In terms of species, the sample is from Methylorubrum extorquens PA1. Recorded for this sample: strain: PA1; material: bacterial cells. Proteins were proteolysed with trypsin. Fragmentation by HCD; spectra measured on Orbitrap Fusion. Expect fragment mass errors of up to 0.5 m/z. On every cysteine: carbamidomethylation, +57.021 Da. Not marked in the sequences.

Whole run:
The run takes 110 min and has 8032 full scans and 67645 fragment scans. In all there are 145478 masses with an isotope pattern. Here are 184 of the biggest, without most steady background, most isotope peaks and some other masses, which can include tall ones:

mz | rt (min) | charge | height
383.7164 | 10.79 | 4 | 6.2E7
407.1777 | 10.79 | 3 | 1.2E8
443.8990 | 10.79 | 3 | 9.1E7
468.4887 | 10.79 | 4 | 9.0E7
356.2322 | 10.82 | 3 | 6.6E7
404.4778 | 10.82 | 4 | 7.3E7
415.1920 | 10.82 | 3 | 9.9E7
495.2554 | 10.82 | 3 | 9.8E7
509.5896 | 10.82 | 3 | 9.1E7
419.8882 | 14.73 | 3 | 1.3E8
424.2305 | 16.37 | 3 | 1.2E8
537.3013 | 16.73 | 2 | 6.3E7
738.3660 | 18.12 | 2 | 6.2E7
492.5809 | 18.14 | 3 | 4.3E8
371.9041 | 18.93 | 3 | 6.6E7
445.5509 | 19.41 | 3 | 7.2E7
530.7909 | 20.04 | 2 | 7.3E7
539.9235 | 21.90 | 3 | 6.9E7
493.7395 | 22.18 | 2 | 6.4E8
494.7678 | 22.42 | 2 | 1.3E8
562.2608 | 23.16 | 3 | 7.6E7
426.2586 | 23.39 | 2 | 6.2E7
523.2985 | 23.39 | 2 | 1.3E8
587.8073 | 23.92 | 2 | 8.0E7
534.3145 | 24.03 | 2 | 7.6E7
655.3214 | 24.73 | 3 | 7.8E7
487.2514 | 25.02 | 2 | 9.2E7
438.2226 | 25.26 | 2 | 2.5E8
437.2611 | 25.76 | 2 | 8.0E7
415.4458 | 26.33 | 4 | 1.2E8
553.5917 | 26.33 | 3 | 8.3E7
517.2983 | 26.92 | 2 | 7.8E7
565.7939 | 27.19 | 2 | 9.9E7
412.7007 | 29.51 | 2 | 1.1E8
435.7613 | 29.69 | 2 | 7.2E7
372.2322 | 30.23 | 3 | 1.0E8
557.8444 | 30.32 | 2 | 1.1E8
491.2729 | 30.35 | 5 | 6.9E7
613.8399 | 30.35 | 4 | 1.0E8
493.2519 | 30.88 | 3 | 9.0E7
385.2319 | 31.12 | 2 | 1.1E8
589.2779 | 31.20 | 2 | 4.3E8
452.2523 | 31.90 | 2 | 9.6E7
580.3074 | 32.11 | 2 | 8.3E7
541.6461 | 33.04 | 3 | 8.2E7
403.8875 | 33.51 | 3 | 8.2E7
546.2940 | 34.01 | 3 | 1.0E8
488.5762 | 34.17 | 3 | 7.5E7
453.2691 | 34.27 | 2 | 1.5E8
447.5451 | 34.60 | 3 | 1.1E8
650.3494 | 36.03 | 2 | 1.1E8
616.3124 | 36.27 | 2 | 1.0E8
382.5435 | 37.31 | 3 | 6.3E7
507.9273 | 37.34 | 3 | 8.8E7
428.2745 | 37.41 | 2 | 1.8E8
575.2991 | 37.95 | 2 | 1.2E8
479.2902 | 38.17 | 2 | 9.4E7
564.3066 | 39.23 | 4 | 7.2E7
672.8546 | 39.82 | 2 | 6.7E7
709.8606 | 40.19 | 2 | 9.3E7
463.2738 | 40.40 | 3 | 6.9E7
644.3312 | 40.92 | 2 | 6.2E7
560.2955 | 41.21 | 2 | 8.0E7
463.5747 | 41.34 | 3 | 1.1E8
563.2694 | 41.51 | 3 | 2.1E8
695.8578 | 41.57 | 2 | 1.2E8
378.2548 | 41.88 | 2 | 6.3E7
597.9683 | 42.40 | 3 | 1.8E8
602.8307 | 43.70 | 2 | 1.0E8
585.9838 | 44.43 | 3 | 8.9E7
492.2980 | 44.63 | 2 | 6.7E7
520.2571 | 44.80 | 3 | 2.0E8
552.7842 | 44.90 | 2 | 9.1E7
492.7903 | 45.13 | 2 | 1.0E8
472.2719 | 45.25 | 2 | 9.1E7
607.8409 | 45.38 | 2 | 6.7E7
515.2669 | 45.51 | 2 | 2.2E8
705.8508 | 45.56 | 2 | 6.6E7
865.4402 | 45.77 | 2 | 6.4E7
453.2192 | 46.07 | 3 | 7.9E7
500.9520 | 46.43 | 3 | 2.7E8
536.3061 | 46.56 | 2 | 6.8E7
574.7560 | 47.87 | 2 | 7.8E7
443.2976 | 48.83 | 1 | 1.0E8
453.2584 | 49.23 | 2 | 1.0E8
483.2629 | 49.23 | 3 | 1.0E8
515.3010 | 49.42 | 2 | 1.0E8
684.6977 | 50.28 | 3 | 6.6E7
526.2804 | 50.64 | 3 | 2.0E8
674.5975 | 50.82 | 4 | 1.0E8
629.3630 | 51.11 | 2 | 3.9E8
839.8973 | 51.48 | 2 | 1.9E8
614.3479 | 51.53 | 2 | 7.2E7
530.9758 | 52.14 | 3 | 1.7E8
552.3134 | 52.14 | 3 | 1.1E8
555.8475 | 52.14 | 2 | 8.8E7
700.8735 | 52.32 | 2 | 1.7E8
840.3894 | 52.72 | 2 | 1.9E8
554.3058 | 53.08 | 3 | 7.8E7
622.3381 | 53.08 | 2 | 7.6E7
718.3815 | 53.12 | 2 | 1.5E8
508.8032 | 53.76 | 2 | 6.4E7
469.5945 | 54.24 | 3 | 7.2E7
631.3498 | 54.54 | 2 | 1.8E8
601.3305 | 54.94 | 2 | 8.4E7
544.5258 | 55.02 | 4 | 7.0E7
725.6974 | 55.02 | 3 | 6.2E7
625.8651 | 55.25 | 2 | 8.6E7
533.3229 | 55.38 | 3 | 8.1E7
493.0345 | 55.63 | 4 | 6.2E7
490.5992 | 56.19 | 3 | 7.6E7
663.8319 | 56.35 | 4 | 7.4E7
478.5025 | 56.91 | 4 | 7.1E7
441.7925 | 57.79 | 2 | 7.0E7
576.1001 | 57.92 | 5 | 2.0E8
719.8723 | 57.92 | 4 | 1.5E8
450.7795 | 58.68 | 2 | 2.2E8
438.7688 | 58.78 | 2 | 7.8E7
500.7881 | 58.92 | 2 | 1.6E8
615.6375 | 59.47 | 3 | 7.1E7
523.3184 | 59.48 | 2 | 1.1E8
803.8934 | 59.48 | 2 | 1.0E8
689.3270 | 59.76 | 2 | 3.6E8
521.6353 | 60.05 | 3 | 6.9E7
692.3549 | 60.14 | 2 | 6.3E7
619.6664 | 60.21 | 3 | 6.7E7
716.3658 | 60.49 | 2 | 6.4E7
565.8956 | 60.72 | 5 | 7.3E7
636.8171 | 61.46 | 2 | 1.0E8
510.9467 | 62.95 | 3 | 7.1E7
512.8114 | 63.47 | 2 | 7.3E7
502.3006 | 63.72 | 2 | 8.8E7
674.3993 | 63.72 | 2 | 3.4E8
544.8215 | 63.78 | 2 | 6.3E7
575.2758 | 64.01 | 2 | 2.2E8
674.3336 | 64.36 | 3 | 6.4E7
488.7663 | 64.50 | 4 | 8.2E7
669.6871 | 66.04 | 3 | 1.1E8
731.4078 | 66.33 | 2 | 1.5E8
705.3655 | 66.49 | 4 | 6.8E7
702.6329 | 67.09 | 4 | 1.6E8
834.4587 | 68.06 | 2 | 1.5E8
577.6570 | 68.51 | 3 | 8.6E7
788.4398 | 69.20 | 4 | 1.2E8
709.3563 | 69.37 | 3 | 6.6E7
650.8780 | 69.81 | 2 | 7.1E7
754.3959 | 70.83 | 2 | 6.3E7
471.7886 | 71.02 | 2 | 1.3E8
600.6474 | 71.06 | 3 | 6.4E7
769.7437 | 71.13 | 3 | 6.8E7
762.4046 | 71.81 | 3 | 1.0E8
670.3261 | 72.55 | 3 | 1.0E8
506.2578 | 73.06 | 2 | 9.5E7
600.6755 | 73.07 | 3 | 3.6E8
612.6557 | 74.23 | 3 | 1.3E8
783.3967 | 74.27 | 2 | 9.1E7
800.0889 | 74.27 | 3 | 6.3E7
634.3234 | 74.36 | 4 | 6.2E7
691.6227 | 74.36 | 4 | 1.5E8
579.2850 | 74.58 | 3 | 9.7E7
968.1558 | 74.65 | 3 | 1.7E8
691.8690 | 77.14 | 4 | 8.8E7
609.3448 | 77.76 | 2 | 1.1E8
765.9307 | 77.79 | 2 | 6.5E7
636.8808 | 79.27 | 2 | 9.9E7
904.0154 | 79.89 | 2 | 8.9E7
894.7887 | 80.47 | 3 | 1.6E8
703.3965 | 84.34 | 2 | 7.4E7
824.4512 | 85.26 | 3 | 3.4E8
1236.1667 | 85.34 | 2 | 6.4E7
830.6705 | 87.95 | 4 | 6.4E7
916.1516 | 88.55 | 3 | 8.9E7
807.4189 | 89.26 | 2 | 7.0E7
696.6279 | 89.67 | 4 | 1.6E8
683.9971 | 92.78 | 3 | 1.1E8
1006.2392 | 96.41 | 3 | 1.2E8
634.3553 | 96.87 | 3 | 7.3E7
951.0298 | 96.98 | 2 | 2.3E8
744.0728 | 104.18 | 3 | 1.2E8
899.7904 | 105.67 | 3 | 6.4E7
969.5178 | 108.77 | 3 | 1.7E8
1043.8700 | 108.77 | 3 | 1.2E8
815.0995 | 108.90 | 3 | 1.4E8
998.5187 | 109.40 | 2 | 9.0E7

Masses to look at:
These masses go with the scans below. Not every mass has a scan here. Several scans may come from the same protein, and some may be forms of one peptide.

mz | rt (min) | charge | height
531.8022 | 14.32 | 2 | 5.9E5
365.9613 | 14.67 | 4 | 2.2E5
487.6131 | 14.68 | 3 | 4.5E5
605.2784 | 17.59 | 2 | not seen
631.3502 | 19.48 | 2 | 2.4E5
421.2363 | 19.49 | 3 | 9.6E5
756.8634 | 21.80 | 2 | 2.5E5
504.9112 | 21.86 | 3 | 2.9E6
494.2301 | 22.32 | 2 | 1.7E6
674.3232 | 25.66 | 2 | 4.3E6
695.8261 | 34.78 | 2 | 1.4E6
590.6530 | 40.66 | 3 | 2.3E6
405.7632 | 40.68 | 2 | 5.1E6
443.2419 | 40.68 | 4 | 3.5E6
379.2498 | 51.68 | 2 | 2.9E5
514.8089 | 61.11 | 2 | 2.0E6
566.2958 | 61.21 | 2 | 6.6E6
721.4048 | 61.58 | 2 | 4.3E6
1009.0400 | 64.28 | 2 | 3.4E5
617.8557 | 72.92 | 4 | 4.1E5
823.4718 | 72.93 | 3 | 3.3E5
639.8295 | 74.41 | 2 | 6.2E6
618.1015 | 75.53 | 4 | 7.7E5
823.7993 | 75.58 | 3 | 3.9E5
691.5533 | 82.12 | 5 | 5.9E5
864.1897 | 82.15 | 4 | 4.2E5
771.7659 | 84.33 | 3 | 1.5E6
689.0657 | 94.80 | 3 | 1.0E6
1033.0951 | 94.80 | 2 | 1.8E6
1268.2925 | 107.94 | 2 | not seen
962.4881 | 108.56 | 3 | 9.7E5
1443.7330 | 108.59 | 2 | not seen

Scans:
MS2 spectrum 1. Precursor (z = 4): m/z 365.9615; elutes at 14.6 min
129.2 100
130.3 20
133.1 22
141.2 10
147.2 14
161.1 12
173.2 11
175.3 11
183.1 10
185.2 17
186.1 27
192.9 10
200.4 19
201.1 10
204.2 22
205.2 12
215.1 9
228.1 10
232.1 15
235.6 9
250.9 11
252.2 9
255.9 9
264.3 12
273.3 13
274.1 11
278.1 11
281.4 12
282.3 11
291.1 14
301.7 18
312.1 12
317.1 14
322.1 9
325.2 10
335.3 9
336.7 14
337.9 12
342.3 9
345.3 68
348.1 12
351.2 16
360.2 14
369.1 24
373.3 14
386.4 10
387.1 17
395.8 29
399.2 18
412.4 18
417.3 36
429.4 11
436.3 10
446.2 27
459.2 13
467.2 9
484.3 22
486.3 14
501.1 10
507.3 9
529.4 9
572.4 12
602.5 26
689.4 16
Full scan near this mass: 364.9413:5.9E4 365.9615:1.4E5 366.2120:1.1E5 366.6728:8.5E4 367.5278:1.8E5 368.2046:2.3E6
Assigned peaks: 147.2 (y1+) | 204.2 (y2+) | 360.2 (y4+) | 417.3 (y5+) | 301.7 (y7++) | 689.4 (y8+) | 345.3 (y8++) | 395.8 (y9++) | 412.4 (b4+) | 572.4 (b5+) | 129.2 (y1-H2O+) | 342.3 (y4-H2O+) | 183.1 (b2-NH3+)
Candidates, best first:
- AKVLCVTSGKGGVGK [99%]
From: Septum site-determining protein MinD (minD, A0A1S1P9K6, Methylorubrum extorquens)

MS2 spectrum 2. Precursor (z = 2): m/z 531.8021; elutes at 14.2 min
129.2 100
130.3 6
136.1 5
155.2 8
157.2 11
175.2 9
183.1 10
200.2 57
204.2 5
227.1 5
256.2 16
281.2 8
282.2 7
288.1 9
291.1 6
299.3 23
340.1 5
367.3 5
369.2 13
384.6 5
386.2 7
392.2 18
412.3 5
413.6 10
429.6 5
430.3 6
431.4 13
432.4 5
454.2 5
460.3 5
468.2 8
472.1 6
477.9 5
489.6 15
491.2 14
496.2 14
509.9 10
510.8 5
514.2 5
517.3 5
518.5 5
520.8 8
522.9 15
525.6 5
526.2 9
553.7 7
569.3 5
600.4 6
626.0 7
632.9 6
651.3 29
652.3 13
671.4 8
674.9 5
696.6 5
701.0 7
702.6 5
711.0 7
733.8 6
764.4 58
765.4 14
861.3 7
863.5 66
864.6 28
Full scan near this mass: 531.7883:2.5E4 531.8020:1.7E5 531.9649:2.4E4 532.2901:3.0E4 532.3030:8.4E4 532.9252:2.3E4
Relative to scan 1, the neutral mass is about 398.23 Da lighter. Shared peaks include scan 1's b4+ and y2+. Shifted by that mass: that scan's y8+ to 291.1 (y3+ here).
Assigned peaks: 204.2 (y2+) | 291.1 (y3+) | 392.2 (y4+) | 491.2 (y5+) | 651.3 (y6+) | 764.4 (y7+) | 863.5 (y8+) | 496.2 (y9++) | 200.2 (b2+) | 299.3 (b3+) | 412.3 (b4+) | 671.4 (b6+) | 129.2 (y1-H2O+) | 183.1 (b2-NH3+) | 281.2 (b3-H2O+) | 522.9 (precursor-H2O++) | 652.3 (y6+ isotope) | 765.4 (y7+ isotope) | 864.6 (y8+ isotope)
Candidates, best first:
- AKVLCVTSGK [99%]
From: Septum site-determining protein MinD (minD, A0A1S1P9K6, Methylorubrum extorquens)

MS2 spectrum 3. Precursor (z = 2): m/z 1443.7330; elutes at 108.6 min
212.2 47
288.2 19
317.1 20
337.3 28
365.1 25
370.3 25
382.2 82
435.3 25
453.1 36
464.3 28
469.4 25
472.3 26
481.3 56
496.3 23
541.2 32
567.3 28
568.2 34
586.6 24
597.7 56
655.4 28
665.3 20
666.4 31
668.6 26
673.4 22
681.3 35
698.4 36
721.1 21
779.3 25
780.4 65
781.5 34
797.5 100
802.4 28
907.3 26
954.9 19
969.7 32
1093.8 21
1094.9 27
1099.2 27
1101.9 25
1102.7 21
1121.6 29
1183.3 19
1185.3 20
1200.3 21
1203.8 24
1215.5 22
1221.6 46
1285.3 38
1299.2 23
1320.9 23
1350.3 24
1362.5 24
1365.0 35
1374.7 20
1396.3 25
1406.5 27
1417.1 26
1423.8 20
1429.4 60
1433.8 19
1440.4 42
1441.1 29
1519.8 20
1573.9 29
Assigned peaks: 288.2 (y2+) | 472.3 (y4+) | 586.6 (y5+) | 673.4 (y6+) | 802.4 (y7+) | 1519.8 (y13+) | 1094.9 (y19++) | 1285.3 (y23++) | 317.1 (b3+) | 698.4 (b7+) | 797.5 (b8+) | 655.4 (y6-H2O+) | 567.3 (b6-H2O+) | 681.3 (b7-NH3+) | 779.3 (b8-H2O+) | 780.4 (b8-NH3+) | 568.2 (b6-NH3+ or y5-H2O+) | 781.5 (b8-NH3+ isotope)
Candidates, best first:
- AMNPNGLVPTLEEDGFVLWESNAILR via the M+1 peak [90%]
From: Glutathione S-transferase (BK022_08235, A0A1S1P248, Methylorubrum extorquens)

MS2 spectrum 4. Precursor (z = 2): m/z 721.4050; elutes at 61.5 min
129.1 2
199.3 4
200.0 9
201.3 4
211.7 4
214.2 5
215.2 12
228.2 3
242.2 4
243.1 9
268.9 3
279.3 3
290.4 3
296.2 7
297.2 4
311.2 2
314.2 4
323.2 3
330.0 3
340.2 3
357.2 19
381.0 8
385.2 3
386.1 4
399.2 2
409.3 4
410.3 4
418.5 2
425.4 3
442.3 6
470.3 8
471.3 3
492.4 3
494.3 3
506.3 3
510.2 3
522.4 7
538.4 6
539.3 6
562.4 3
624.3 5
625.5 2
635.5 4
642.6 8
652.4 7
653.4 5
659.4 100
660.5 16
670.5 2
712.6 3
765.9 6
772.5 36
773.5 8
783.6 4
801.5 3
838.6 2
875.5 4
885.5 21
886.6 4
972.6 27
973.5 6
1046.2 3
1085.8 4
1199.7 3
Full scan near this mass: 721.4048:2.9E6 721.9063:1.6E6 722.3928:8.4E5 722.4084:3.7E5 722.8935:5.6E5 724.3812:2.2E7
Assigned peaks: 562.4 (y5+) | 659.4 (y6+) | 772.5 (y7+) | 885.5 (y8+) | 972.6 (y9+) | 1085.8 (y10+) | 1199.7 (y11+) | 243.1 (b2+) | 357.2 (b3+) | 470.3 (b4+) | 670.5 (b6+) | 783.6 (b7+) | 340.2 (b3-NH3+) | 652.4 (b6-H2O+) | 215.2 (a2+) | 442.3 (a4+) | 471.3 (b4+ isotope) | 660.5 (y6+ isotope) | 773.5 (y7+ isotope) | 886.6 (y8+ isotope) | 973.5 (y9+ isotope)
Candidates, best first:
- LENLSLLPASQTR [99%]
From: Septum site-determining protein MinD (minD, A0A1S1P9K6, Methylorubrum extorquens)

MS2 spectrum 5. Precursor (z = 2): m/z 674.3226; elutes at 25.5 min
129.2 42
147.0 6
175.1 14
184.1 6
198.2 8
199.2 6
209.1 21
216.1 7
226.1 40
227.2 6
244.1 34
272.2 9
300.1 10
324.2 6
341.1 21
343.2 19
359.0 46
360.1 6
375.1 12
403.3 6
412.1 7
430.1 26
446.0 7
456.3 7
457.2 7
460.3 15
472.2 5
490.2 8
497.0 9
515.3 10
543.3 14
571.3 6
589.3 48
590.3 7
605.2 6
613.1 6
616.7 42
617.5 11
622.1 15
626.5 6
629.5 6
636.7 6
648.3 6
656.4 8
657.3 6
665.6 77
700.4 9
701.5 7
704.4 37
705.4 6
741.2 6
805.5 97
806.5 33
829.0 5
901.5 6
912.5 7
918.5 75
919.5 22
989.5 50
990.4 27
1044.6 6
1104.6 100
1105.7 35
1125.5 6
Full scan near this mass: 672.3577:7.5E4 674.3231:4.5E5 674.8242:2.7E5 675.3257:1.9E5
Assigned peaks: 175.1 (y1+) | 403.3 (y3+) | 460.3 (y4+) | 589.3 (y5+) | 704.4 (y6+) | 805.5 (y7+) | 918.5 (y8+) | 989.5 (y9+) | 1104.6 (y10+) | 616.7 (y11++) | 244.1 (b2+) | 359.0 (b3+) | 430.1 (b4+) | 543.3 (b5+) | 1044.6 (b10+) | 571.3 (y5-H2O+) | 901.5 (y8-NH3+) | 226.1 (b2-H2O+) | 341.1 (b3-H2O+) | 412.1 (b4-H2O+) | 216.1 (a2+) | 515.3 (a5+) | 665.6 (precursor-H2O++) | 360.1 (b3+ isotope) | 590.3 (y5+ isotope) | 705.4 (y6+ isotope) | 806.5 (y7+ isotope) | 919.5 (y8+ isotope) | 990.4 (y9+ isotope) | 1105.7 (y10+ isotope)
Candidates, best first:
- DKDALTDEGVER [99%]
From: Septum site-determining protein MinD (minD, A0A1S1P9K6, Methylorubrum extorquens)

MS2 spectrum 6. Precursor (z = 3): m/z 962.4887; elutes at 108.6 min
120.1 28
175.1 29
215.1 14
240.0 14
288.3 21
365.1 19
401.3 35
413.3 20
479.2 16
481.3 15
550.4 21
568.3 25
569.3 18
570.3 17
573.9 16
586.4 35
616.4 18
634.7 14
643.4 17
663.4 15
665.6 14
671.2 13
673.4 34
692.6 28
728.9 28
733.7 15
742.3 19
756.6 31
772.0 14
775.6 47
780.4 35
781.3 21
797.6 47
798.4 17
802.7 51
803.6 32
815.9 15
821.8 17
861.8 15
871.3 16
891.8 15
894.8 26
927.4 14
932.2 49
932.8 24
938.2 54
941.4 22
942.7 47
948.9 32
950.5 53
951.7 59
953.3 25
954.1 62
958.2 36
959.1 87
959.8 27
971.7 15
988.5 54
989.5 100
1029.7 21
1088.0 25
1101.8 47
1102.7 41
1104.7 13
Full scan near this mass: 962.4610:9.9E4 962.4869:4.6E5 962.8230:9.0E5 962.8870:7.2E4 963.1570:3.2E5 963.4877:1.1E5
Assigned peaks: 288.3 (y2+) | 401.3 (y3+) | 586.4 (y5+) | 673.4 (y6+) | 802.7 (y7+) | 988.5 (y8+) | 1101.8 (y9+) | 797.6 (b8+) | 175.1 (y1+ or a2+) | 568.3 (b6-NH3+ or y5-H2O+) | 120.1 (Imm-F) | 798.4 (b8+ isotope) | 803.6 (y7+ isotope) | 1102.7 (y9+ isotope)
Candidates, best first:
- AMNPNGLVPTLEEDGFVLWESNAILR [90%]
From: Glutathione S-transferase (BK022_08235, A0A1S1P248, Methylorubrum extorquens)

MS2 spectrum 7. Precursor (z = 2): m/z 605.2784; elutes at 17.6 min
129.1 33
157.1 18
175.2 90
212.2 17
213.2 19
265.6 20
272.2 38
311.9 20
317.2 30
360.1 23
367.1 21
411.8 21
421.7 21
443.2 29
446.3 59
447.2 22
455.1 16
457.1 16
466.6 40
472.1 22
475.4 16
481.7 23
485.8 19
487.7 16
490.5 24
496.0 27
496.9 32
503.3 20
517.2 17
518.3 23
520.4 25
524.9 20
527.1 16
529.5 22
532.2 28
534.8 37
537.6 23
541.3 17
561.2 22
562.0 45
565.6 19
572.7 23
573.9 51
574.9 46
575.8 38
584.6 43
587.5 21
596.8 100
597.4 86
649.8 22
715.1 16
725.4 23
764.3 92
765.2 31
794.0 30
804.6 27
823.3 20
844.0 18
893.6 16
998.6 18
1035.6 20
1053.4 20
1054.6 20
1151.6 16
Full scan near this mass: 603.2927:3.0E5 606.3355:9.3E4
Assigned peaks: 175.2 (y1+) | 317.2 (y3+) | 446.3 (y4+) | 561.2 (y5+) | 1053.4 (y9+) | 272.2 (b2+) | 764.3 (b6+) | 893.6 (b7+) | 1035.6 (b9+) | 157.1 (y1-H2O+) | 129.1 (a1+) | 518.3 (b9++ or y9-H2O++) | 447.2 (y4+ isotope) | 765.2 (b6+ isotope)
Candidates, best first:
- RDETFDEAAR [99%]
From: Ribosome-binding factor A (rbfA, A9W681, Methylorubrum extorquens)

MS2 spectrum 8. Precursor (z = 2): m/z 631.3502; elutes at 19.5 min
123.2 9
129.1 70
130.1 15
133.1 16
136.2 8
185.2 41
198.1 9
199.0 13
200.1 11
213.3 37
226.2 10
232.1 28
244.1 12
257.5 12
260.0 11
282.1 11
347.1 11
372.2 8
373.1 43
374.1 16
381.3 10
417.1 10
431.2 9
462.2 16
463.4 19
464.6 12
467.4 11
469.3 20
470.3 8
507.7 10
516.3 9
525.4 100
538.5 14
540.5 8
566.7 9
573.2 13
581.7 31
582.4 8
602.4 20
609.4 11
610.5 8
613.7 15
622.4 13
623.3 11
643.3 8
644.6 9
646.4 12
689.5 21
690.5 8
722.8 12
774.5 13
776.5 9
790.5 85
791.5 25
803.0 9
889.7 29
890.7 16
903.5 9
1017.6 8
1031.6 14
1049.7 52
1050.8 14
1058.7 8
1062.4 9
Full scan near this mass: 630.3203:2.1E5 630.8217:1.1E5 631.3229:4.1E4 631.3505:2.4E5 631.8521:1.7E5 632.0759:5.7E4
Relative to scan 1, the neutral mass is about 199.13 Da lighter. Recurring here: that scan's y8+. Moved by the same mass: that scan's b4+ to 213.3 (b2+ here), b5+ to 373.1 (b3+ here).
Assigned peaks: 602.4 (y7+) | 689.5 (y8+) | 790.5 (y9+) | 889.7 (y10+) | 1049.7 (y11+) | 525.4 (y11++) | 581.7 (y12++) | 213.3 (b2+) | 373.1 (b3+) | 1058.7 (b11+) | 129.1 (y1-H2O+) | 1031.6 (y11-H2O+) | 643.3 (b6-NH3+) | 185.2 (a2+) | 622.4 (precursor-H2O++) | 690.5 (y8+ isotope) | 791.5 (y9+ isotope) | 890.7 (y10+ isotope) | 1050.8 (y11+ isotope)
Candidates, best first:
- VLCVTSGKGGVGK [99%]
From: Septum site-determining protein MinD (minD, A0A1S1P9K6, Methylorubrum extorquens)

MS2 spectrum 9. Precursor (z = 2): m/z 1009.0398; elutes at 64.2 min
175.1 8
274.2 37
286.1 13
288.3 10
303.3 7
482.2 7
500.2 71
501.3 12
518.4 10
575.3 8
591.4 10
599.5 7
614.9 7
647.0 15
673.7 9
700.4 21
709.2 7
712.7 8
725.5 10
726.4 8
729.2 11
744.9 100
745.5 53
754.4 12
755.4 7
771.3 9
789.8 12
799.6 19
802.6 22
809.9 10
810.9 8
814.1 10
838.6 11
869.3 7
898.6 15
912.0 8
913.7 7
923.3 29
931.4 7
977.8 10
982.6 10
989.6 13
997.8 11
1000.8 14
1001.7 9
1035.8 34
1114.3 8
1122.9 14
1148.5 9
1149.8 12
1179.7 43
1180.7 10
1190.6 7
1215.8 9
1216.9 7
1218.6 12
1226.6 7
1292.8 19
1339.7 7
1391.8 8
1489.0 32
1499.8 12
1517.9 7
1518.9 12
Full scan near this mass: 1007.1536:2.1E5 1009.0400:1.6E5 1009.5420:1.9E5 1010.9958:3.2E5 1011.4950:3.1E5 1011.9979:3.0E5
Assigned peaks: 175.1 (y1+) | 274.2 (y2+) | 500.2 (y4+) | 599.5 (y5+) | 700.4 (y6+) | 799.6 (y7+) | 898.6 (y8+) | 1035.8 (y9+) | 518.4 (y9++) | 1179.7 (y11+) | 1292.8 (y12+) | 647.0 (y12++) | 1391.8 (y13+) | 1489.0 (y14+) | 744.9 (y14++) | 802.6 (y15++) | 923.3 (y17++) | 286.1 (b3+) | 725.5 (b7+) | 838.6 (b8+) | 982.6 (b10+) | 1218.6 (b12+) | 1517.9 (b15+) | 482.2 (y4-H2O+) | 1499.8 (b15-H2O+) | 1190.6 (a12+) | 1180.7 (y11+ isotope)
Candidates, best first:
- GDIQDPVLGSHVVTVPEVR [99%]
From: Ribosome-binding factor A (rbfA, A9W681, Methylorubrum extorquens)

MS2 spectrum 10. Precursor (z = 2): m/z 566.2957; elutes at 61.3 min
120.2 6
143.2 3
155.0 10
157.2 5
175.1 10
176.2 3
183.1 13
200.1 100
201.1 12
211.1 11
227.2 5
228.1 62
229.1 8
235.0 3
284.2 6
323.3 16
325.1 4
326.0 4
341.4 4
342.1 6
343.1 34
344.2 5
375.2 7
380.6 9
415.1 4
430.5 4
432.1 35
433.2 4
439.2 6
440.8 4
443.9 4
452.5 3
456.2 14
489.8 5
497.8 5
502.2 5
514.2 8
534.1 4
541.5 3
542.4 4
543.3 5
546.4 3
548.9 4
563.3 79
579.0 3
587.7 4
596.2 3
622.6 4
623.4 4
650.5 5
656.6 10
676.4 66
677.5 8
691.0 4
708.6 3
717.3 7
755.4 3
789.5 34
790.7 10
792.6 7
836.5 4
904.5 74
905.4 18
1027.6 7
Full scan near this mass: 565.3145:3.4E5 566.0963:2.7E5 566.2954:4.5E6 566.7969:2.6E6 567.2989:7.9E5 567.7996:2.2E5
Assigned peaks: 175.1 (y1+) | 375.2 (y3+) | 432.1 (y4+) | 563.3 (y5+) | 676.4 (y6+) | 789.5 (y7+) | 904.5 (y8+) | 228.1 (b2+) | 343.1 (b3+) | 456.2 (b4+) | 157.2 (y1-H2O+) | 415.1 (y4-NH3+) | 211.1 (b2-NH3+) | 439.2 (b4-NH3+) | 200.1 (a2+) | 433.2 (y4+ isotope) | 677.5 (y6+ isotope) | 790.7 (y7+ isotope) | 905.4 (y8+ isotope)
Candidates, best first:
- NLDLIMGAER [99%]
From: Septum site-determining protein MinD (minD, A0A1S1P9K6, Methylorubrum extorquens)

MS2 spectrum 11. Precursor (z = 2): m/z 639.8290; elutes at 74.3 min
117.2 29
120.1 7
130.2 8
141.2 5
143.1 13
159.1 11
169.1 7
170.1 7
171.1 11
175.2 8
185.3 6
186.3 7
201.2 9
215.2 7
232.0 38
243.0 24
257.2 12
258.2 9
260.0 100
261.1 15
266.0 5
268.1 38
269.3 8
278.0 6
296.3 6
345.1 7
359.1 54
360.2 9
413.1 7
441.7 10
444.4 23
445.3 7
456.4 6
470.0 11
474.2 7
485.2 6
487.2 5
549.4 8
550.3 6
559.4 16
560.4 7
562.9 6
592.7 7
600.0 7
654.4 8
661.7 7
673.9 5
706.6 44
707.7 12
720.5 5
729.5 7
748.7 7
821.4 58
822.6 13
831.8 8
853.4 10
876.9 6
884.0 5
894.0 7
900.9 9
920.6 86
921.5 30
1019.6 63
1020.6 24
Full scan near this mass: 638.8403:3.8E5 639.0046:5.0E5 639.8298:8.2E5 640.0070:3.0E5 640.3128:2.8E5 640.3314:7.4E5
Assigned peaks: 175.2 (y1+) | 345.1 (y3+) | 444.4 (y4+) | 559.4 (y5+) | 706.6 (y6+) | 821.4 (y7+) | 920.6 (y8+) | 1019.6 (y9+) | 260.0 (b2+) | 359.1 (b3+) | 720.5 (b6+) | 232.0 (a2+) | 120.1 (Imm-F) | 360.2 (b3+ isotope) | 445.3 (y4+ isotope) | 560.4 (y5+ isotope) | 707.7 (y6+ isotope) | 822.6 (y7+ isotope) | 921.5 (y8+ isotope) | 1020.6 (y9+ isotope)
Candidates, best first:
- VCVVDFDVGLR [98%]
From: Septum site-determining protein MinD (minD, A0A1S1P9K6, Methylorubrum extorquens)

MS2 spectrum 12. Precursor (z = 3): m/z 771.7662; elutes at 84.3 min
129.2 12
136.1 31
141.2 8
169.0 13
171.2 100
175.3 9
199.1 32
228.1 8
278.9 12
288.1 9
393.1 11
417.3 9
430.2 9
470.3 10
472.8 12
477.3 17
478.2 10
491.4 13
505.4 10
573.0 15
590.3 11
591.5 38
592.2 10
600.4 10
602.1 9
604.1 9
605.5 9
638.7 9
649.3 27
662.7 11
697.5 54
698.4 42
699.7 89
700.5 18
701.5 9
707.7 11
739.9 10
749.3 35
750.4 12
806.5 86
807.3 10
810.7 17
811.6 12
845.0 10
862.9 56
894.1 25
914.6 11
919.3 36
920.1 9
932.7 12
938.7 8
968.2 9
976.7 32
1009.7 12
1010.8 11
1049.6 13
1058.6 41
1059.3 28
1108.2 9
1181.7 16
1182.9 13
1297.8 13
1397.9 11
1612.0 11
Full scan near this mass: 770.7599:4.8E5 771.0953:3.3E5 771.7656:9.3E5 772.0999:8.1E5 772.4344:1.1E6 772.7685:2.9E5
Assigned peaks: 175.3 (y1+) | 288.1 (y2+) | 600.4 (y5+) | 697.5 (y6+) | 810.7 (y7+) | 938.7 (y8+) | 1009.7 (y9+) | 505.4 (y9++) | 1181.7 (y11+) | 591.5 (y11++) | 649.3 (y12++) | 1397.9 (y13+) | 699.7 (y13++) | 749.3 (y14++) | 862.9 (y16++) | 919.3 (y17++) | 976.7 (y18++) | 1058.6 (y19++) | 199.1 (b2+) | 477.3 (b4+) | 590.3 (b5+) | 171.2 (a2+) | 136.1 (Imm-Y) | 1182.9 (y11+ isotope)
Candidates, best first:
- VVYDLINVTN(+0.98)GDAKLPQALIR [98%]
From: Septum site-determining protein MinD (minD, A0A1S1P9K6, Methylorubrum extorquens)

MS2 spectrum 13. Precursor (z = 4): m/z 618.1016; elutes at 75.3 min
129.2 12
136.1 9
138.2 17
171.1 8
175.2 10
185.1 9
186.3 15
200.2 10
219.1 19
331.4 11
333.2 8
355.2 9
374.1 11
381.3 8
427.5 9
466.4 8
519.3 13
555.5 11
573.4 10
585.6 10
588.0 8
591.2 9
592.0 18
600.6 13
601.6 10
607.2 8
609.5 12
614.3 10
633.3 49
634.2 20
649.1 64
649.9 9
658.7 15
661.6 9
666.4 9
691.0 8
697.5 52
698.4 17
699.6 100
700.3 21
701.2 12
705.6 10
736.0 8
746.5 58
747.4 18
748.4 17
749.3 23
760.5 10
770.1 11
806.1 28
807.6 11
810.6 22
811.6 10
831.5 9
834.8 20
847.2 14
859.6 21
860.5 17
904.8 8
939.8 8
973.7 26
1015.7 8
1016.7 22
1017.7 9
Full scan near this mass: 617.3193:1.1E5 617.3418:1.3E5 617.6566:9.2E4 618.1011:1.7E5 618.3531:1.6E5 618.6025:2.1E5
Against scan 12, the neutral mass is about 156.10 Da heavier. The peaks in common include scan 12's y1+, y6+, y7+, y12++, y13++ and y14++. Shifted by that mass: that scan's b4+ to 633.3 (b5+ here), b5+ to 746.5 (b6+ here).
Assigned peaks: 175.2 (y1+) | 697.5 (y6+) | 810.6 (y7+) | 649.1 (y12++) | 699.6 (y13++) | 749.3 (y14++) | 806.1 (y15++) | 633.3 (b5+) | 746.5 (b6+) | 859.6 (b7+) | 973.7 (b8+) | 607.2 (y17-H2O+++) | 831.5 (a7+) | 136.1 (Imm-Y) | 634.2 (b5+ isotope) | 698.4 (y6+ isotope) | 747.4 (b6+ isotope) | 811.6 (y7+ isotope)
Candidates, best first:
- RVVYDLINVTN(+0.98)GDAKLPQALIR [85%]
From: Septum site-determining protein MinD (minD, A0A1S1P9K6, Methylorubrum extorquens)

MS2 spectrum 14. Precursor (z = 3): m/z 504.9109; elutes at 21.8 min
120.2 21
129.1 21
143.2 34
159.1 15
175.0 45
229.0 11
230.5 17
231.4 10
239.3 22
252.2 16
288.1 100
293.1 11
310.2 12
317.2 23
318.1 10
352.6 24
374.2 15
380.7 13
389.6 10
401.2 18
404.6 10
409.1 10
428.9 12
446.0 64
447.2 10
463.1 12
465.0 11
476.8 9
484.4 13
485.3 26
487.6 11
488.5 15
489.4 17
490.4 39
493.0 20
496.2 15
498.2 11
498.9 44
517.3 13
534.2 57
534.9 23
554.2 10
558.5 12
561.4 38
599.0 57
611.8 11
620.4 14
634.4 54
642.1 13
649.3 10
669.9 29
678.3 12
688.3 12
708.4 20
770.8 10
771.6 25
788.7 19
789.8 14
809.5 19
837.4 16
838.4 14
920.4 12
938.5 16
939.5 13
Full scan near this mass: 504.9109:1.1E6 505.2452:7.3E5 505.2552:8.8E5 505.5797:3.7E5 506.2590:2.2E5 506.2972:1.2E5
Against scan 7, the neutral mass is about 303.17 Da heavier. Shared peaks include that scan's y1+, y3+, y4+ and y5+.
Assigned peaks: 175.0 (y1+) | 317.2 (y3+) | 446.0 (y4+) | 561.4 (y5+) | 708.4 (y6+) | 809.5 (y7+) | 938.5 (y8+) | 288.1 (b4++) | 476.8 (b7++) | 534.2 (b8++) | 599.0 (b9++) | 634.4 (b10++) | 669.9 (b11++) | 498.9 (precursor-H2O+++) | 120.2 (Imm-F) | 447.2 (y4+ isotope)
Candidates, best first:
- FRRDETFDEAAR [99%]
From: Ribosome-binding factor A (rbfA, A9W681, Methylorubrum extorquens)

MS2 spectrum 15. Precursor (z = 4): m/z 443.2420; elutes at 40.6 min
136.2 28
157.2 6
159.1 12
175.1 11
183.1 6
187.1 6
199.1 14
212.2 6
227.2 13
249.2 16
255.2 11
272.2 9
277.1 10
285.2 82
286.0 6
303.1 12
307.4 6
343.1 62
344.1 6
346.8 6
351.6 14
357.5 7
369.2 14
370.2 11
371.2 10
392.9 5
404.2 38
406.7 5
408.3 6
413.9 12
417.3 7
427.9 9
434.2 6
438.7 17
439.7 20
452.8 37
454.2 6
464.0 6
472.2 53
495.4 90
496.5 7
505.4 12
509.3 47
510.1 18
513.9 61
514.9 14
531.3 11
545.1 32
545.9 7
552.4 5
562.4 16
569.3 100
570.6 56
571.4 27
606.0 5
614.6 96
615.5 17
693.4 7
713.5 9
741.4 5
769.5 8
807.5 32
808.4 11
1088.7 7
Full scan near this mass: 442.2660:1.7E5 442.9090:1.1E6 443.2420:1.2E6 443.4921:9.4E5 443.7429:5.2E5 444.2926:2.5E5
Assigned peaks: 175.1 (y1+) | 272.2 (y2+) | 343.1 (y3+) | 472.2 (y4+) | 569.3 (y5+) | 285.2 (y5++) | 277.1 (b2+) | 693.4 (b6+) | 807.5 (b8+) | 404.2 (b8++) | 452.8 (b9++) | 509.3 (b10++) | 1088.7 (b11+) | 545.1 (b11++) | 157.2 (y1-H2O+) | 255.2 (y2-NH3+) | 454.2 (y4-H2O+) | 552.4 (y5-NH3+) | 249.2 (a2+) | 438.7 (precursor-H2O++++) | 136.2 (Imm-Y) | 808.4 (b8+ isotope)
Candidates, best first:
- YLAHAHGGPLALPEAPR [99%]
From: a variant or close relative of Glutathione S-transferase (BK022_08235, A0A1S1P248, Methylorubrum extorquens)

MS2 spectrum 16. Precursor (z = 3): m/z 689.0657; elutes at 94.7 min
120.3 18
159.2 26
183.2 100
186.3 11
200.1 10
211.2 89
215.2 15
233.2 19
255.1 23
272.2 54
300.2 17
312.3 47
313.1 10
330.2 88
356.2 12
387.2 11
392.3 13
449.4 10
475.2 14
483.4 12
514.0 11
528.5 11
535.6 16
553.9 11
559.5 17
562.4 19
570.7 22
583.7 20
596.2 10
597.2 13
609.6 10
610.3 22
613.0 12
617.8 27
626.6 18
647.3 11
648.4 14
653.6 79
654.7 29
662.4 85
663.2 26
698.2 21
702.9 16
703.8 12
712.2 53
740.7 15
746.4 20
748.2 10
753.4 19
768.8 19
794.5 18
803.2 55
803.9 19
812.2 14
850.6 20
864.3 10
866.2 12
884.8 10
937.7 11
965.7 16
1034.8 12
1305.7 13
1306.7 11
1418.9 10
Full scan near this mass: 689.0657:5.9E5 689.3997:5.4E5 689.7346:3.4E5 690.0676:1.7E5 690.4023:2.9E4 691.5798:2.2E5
Assigned peaks: 233.2 (y2+) | 330.2 (y3+) | 648.4 (y13++) | 748.2 (y15++) | 300.2 (b2+) | 583.7 (b11++) | 662.4 (b13++) | 768.8 (b15++) | 812.2 (b16++) | 215.2 (y2-H2O+) | 312.3 (y3-H2O+) | 753.4 (b7-NH3+) | 617.8 (b12-H2O++) | 1305.7 (b13-H2O+) | 653.6 (b13-H2O++) | 702.9 (b14-H2O++) | 803.2 (b16-H2O++) | 272.2 (a2+) | 712.2 (b14++ or y14++) | 159.2 (Imm-W) | 1306.7 (b13-H2O+ isotope)
Candidates, best first:
- WLGTLAQRPAASAVLSLPLT [99%]
From: Glutathione S-transferase (BK022_08235, A0A1S1P248, Methylorubrum extorquens)

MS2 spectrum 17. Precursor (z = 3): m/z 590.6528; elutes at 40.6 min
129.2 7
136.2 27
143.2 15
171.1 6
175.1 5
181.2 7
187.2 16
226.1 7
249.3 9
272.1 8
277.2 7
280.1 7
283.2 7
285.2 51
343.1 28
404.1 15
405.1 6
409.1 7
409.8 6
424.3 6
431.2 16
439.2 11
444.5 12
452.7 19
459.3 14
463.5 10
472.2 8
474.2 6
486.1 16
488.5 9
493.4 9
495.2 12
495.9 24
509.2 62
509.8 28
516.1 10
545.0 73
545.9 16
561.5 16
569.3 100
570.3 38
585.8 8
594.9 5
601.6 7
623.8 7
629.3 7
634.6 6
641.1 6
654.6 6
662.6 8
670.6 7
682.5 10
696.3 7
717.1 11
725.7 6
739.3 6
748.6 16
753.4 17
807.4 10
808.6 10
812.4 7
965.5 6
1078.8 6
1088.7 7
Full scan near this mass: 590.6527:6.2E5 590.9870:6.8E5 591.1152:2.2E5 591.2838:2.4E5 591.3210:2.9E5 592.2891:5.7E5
Same neutral mass as scan 15, at another charge and at about the same time. Shared peaks include that scan's b11+, b11++, y1+, y2+, y3+, y4+, y5+ and y5++.
Assigned peaks: 175.1 (y1+) | 272.1 (y2+) | 343.1 (y3+) | 472.2 (y4+) | 569.3 (y5+) | 285.2 (y5++) | 682.5 (y6+) | 753.4 (y7+) | 277.2 (b2+) | 807.4 (b8+) | 404.1 (b8++) | 452.7 (b9++) | 509.2 (b10++) | 1088.7 (b11+) | 545.0 (b11++) | 601.6 (b12++) | 249.3 (a2+) | 136.2 (Imm-Y) | 570.3 (y5+ isotope)
Candidates, best first:
- YLAHAHGGPLALPEAPR [99%]
From: a variant or close relative of Glutathione S-transferase (BK022_08235, A0A1S1P248, Methylorubrum extorquens)

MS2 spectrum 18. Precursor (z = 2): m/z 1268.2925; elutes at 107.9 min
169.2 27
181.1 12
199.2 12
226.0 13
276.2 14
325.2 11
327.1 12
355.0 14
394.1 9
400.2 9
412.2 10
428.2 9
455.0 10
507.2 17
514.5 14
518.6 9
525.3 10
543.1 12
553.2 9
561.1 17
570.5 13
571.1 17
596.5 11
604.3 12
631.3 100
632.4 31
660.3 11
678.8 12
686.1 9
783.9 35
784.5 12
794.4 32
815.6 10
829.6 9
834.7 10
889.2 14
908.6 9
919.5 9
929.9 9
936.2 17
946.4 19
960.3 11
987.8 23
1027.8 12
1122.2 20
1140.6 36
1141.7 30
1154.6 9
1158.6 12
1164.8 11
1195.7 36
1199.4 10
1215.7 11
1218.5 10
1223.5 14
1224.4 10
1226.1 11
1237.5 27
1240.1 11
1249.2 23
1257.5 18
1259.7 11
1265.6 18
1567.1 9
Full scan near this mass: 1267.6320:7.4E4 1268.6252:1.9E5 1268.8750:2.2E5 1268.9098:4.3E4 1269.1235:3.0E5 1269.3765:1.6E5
Assigned peaks: -
Candidates, best first: not identified

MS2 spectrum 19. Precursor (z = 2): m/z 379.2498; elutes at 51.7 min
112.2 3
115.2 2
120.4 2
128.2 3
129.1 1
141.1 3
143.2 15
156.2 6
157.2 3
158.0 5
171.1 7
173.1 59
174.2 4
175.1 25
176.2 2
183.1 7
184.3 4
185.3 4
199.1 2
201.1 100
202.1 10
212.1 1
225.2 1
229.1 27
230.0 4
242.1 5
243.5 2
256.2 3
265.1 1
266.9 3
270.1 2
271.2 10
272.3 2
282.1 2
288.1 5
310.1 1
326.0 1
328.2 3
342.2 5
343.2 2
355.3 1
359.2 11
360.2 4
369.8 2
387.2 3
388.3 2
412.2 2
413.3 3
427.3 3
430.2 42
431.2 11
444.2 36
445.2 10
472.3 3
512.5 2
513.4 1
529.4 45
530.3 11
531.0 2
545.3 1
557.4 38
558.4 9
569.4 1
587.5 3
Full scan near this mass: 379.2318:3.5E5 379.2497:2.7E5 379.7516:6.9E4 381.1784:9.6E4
Assigned peaks: 175.1 (y1+) | 288.1 (y2+) | 387.2 (y3+) | 444.2 (y4+) | 557.4 (y5+) | 201.1 (b2+) | 158.0 (y1-NH3+) | 271.2 (y2-NH3+) | 427.3 (y4-NH3+) | 183.1 (b2-H2O+) | 173.1 (a2+) | 445.2 (y4+ isotope) | 558.4 (y5+ isotope)
Candidates, best first:
- SLIGVLR [99%]
From: Flagellar hook protein FlgE (BK022_25045, A0A1S1P043, Methylorubrum extorquens)

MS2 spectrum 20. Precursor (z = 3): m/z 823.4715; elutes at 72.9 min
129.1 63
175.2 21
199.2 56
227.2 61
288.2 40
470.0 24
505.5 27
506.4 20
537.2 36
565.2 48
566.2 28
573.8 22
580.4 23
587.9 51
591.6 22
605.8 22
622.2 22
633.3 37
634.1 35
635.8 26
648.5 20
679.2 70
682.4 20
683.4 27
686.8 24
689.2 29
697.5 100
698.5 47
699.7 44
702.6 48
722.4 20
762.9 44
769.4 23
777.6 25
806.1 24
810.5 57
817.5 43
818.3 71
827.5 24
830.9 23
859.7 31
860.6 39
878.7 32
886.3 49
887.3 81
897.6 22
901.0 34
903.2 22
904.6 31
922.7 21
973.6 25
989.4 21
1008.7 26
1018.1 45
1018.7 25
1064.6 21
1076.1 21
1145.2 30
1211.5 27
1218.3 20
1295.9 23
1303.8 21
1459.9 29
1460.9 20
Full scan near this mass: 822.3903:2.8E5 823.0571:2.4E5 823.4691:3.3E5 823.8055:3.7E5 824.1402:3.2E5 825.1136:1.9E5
Against scan 13, this peptide measures about 0.98 Da lighter. The peaks in common include scan 13's b5+, b7+, b8+, y1+, y6+ and y7+.
Assigned peaks: 175.2 (y1+) | 288.2 (y2+) | 697.5 (y6+) | 810.5 (y7+) | 470.0 (y8++) | 505.5 (y9++) | 1295.9 (y12+) | 648.5 (y12++) | 633.3 (b5+) | 859.7 (b7+) | 973.6 (b8+) | 1459.9 (b13+) | 886.3 (b16++) | 129.1 (a1+) | 537.2 (b9++ or y15+++) | 591.6 (y11++ or b16+++) | 817.5 (precursor-H2O+++) | 698.5 (y6+ isotope) | 1460.9 (b13+ isotope)
Candidates, best first:
- RVVYDLINVTNGDAKLPQALIR [99%]
From: Septum site-determining protein MinD (minD, A0A1S1P9K6, Methylorubrum extorquens)

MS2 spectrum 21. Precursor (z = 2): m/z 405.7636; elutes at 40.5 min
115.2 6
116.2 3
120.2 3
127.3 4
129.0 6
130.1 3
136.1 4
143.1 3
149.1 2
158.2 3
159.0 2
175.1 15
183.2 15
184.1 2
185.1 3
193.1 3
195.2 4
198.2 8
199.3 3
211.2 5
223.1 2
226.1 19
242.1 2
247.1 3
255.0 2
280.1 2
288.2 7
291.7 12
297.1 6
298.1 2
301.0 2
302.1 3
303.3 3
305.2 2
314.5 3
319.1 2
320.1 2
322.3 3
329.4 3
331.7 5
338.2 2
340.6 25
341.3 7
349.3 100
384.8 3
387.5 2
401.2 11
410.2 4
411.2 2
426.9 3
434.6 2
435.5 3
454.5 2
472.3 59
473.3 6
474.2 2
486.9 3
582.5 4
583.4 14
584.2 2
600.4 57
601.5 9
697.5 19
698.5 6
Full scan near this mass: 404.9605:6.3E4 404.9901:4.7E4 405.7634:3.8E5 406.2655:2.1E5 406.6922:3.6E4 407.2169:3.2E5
Against scan 20, this peptide measures about 1657.88 Da lighter. The peaks in common include that scan's y1+, y2+ and y6+.
Assigned peaks: 175.1 (y1+) | 288.2 (y2+) | 401.2 (y3+) | 472.3 (y4+) | 600.4 (y5+) | 697.5 (y6+) | 349.3 (y6++) | 211.2 (b2+) | 410.2 (b4+) | 583.4 (y5-NH3+) | 193.1 (b2-H2O+) | 322.3 (b3-NH3+) | 183.2 (a2+) | 473.3 (y4+ isotope) | 584.2 (y5-NH3+ isotope) | 601.5 (y5+ isotope) | 698.5 (y6+ isotope)
Candidates, best first:
- LPQALIR [99%]
From: Septum site-determining protein MinD (minD, A0A1S1P9K6, Methylorubrum extorquens)

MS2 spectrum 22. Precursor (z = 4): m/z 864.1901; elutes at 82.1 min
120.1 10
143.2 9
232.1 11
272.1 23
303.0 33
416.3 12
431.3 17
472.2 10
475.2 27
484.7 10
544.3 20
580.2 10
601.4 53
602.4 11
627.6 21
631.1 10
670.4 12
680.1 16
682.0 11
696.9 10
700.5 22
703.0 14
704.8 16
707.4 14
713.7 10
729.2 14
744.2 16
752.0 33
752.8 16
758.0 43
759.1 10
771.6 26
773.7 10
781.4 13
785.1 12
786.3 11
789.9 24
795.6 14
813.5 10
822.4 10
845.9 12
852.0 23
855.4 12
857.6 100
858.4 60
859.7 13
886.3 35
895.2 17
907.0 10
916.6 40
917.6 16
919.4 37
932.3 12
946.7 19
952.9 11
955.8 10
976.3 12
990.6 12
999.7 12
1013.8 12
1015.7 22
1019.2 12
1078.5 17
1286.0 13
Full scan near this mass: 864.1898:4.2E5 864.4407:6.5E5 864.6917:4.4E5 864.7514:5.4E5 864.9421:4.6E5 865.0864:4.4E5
Assigned peaks: 431.3 (y4+) | 544.3 (y5+) | 601.4 (y6+) | 700.5 (y7+) | 771.6 (y8+) | 999.7 (y10+) | 1013.8 (y29+++) | 232.1 (b2+) | 303.0 (b3+) | 416.3 (b4+) | 857.6 (b16++) | 886.3 (b17++) | 1019.2 (b19++) | 758.0 (b21+++) | 795.6 (b22+++) | 1286.0 (b24++) | 895.2 (y26+++ or b25+++) | 859.7 (precursor-H2O++++) | 120.1 (Imm-F) | 602.4 (y6+ isotope)
Candidates, best first:
- CAALLDQHLADTPHVAGEHFSIADIAVGLAANR [99%]
From: Glutathione S-transferase (BK022_08235, A0A1S1P248, Methylorubrum extorquens)

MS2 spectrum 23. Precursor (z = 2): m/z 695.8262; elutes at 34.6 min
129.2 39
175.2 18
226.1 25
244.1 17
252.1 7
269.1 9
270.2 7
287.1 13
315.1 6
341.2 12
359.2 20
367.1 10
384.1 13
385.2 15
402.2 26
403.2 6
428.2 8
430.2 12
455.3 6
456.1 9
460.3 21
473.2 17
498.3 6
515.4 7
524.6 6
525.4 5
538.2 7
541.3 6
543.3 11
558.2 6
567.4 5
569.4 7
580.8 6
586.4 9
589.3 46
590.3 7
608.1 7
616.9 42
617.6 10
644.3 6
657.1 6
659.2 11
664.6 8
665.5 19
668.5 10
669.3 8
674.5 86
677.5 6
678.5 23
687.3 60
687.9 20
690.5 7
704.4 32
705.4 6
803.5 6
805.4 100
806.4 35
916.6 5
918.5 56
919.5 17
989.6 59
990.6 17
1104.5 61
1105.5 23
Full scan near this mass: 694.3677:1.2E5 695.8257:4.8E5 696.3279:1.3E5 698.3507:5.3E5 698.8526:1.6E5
Relative to scan 5, this peptide measures about 43.01 Da heavier. Recurring here: scan 5's y4+, y5+, y6+, y7+, y8+, y9+, y10+ and y11++. Shifted by that mass: scan 5's b2+ to 287.1, b3+ to 402.2, b4+ to 473.2, b5+ to 586.4.
Assigned peaks: 175.2 (y1+) | 460.3 (y4+) | 589.3 (y5+) | 704.4 (y6+) | 805.4 (y7+) | 918.5 (y8+) | 989.6 (y9+) | 1104.5 (y10+) | 616.9 (y11++) | 287.1 (b2+) | 402.2 (b3+) | 473.2 (b4+) | 586.4 (b5+) | 269.1 (b2-H2O+) | 384.1 (b3-H2O+) | 385.2 (b3-NH3+) | 455.3 (b4-H2O+) | 456.1 (b4-NH3+) | 569.4 (b5-NH3+) | 590.3 (y5+ isotope) | 705.4 (y6+ isotope) | 806.4 (y7+ isotope) | 919.5 (y8+ isotope) | 990.6 (y9+ isotope) | 1105.5 (y10+ isotope)
Candidates, best first:
- (+43.01)-DKDALTDEGVER [80%]
From: Septum site-determining protein MinD (minD, A0A1S1P9K6, Methylorubrum extorquens), if the peptide is right

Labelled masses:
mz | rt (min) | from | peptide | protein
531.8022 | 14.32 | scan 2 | AKVLCVTSGK | minD
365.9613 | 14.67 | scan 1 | AKVLCVTSGKGGVGK | minD
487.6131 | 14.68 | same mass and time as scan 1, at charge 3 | AKVLCVTSGKGGVGK | minD
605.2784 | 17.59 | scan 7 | RDETFDEAAR | rbfA
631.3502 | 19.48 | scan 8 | VLCVTSGKGGVGK | minD
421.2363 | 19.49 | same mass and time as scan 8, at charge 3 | VLCVTSGKGGVGK | minD
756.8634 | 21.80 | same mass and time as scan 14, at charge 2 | FRRDETFDEAAR | rbfA
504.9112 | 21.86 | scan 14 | FRRDETFDEAAR | rbfA
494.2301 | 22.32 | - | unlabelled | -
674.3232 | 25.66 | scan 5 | DKDALTDEGVER | minD
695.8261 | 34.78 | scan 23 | (+43.01)-DKDALTDEGVER (uncertain) | minD, if the peptide is right
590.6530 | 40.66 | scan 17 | YLAHAHGGPLALPEAPR | a variant or close relative of Glutathione S-transferase (A0A1S1P248)
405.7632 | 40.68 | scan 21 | LPQALIR | minD
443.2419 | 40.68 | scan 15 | YLAHAHGGPLALPEAPR | a variant or close relative of Glutathione S-transferase (A0A1S1P248)
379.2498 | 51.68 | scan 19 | SLIGVLR | Flagellar hook protein FlgE (A0A1S1P043)
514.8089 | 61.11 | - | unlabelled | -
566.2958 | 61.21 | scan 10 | NLDLIMGAER | minD
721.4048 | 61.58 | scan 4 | LENLSLLPASQTR | minD
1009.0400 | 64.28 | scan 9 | GDIQDPVLGSHVVTVPEVR | rbfA
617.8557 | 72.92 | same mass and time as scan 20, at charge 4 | RVVYDLINVTNGDAKLPQALIR | minD
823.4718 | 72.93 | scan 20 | RVVYDLINVTNGDAKLPQALIR | minD
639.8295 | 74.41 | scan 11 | VCVVDFDVGLR | minD
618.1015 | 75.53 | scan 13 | RVVYDLINVTN(+0.98)GDAKLPQALIR | minD
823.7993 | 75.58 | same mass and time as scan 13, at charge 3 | RVVYDLINVTN(+0.98)GDAKLPQALIR | minD
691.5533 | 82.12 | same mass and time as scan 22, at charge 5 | CAALLDQHLADTPHVAGEHFSIADIAVGLAANR | Glutathione S-transferase (A0A1S1P248)
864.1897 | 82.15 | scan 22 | CAALLDQHLADTPHVAGEHFSIADIAVGLAANR | Glutathione S-transferase (A0A1S1P248)
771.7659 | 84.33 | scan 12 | VVYDLINVTN(+0.98)GDAKLPQALIR | minD
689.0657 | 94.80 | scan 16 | WLGTLAQRPAASAVLSLPLT | Glutathione S-transferase (A0A1S1P248)
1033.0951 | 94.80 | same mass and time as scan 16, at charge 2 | WLGTLAQRPAASAVLSLPLT | Glutathione S-transferase (A0A1S1P248)
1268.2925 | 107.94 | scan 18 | unlabelled | -
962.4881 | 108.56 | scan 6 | AMNPNGLVPTLEEDGFVLWESNAILR | Glutathione S-transferase (A0A1S1P248)
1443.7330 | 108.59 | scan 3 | AMNPNGLVPTLEEDGFVLWESNAILR via the M+1 peak | Glutathione S-transferase (A0A1S1P248)

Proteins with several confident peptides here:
- Scans 1, 2, 4, 5, 8, 10, 11, 12, 13, 20 and 21: 10 peptides of Septum site-determining protein MinD (minD, A0A1S1P9K6, Methylorubrum extorquens). These scans cover residues 2-16, 34-76 and 80-104 of its 271 residues. Scan 23 may belong here too.
- Scans 3, 6, 15, 16, 17 and 22: 4 peptides of Glutathione S-transferase (BK022_08235, A0A1S1P248, Methylorubrum extorquens) or of its close relatives.
- Scans 7, 9 and 14: 3 peptides of Ribosome-binding factor A (rbfA, A9W681, Methylorubrum extorquens). These scans cover residues 32-50 and 102-113 of its 145 residues.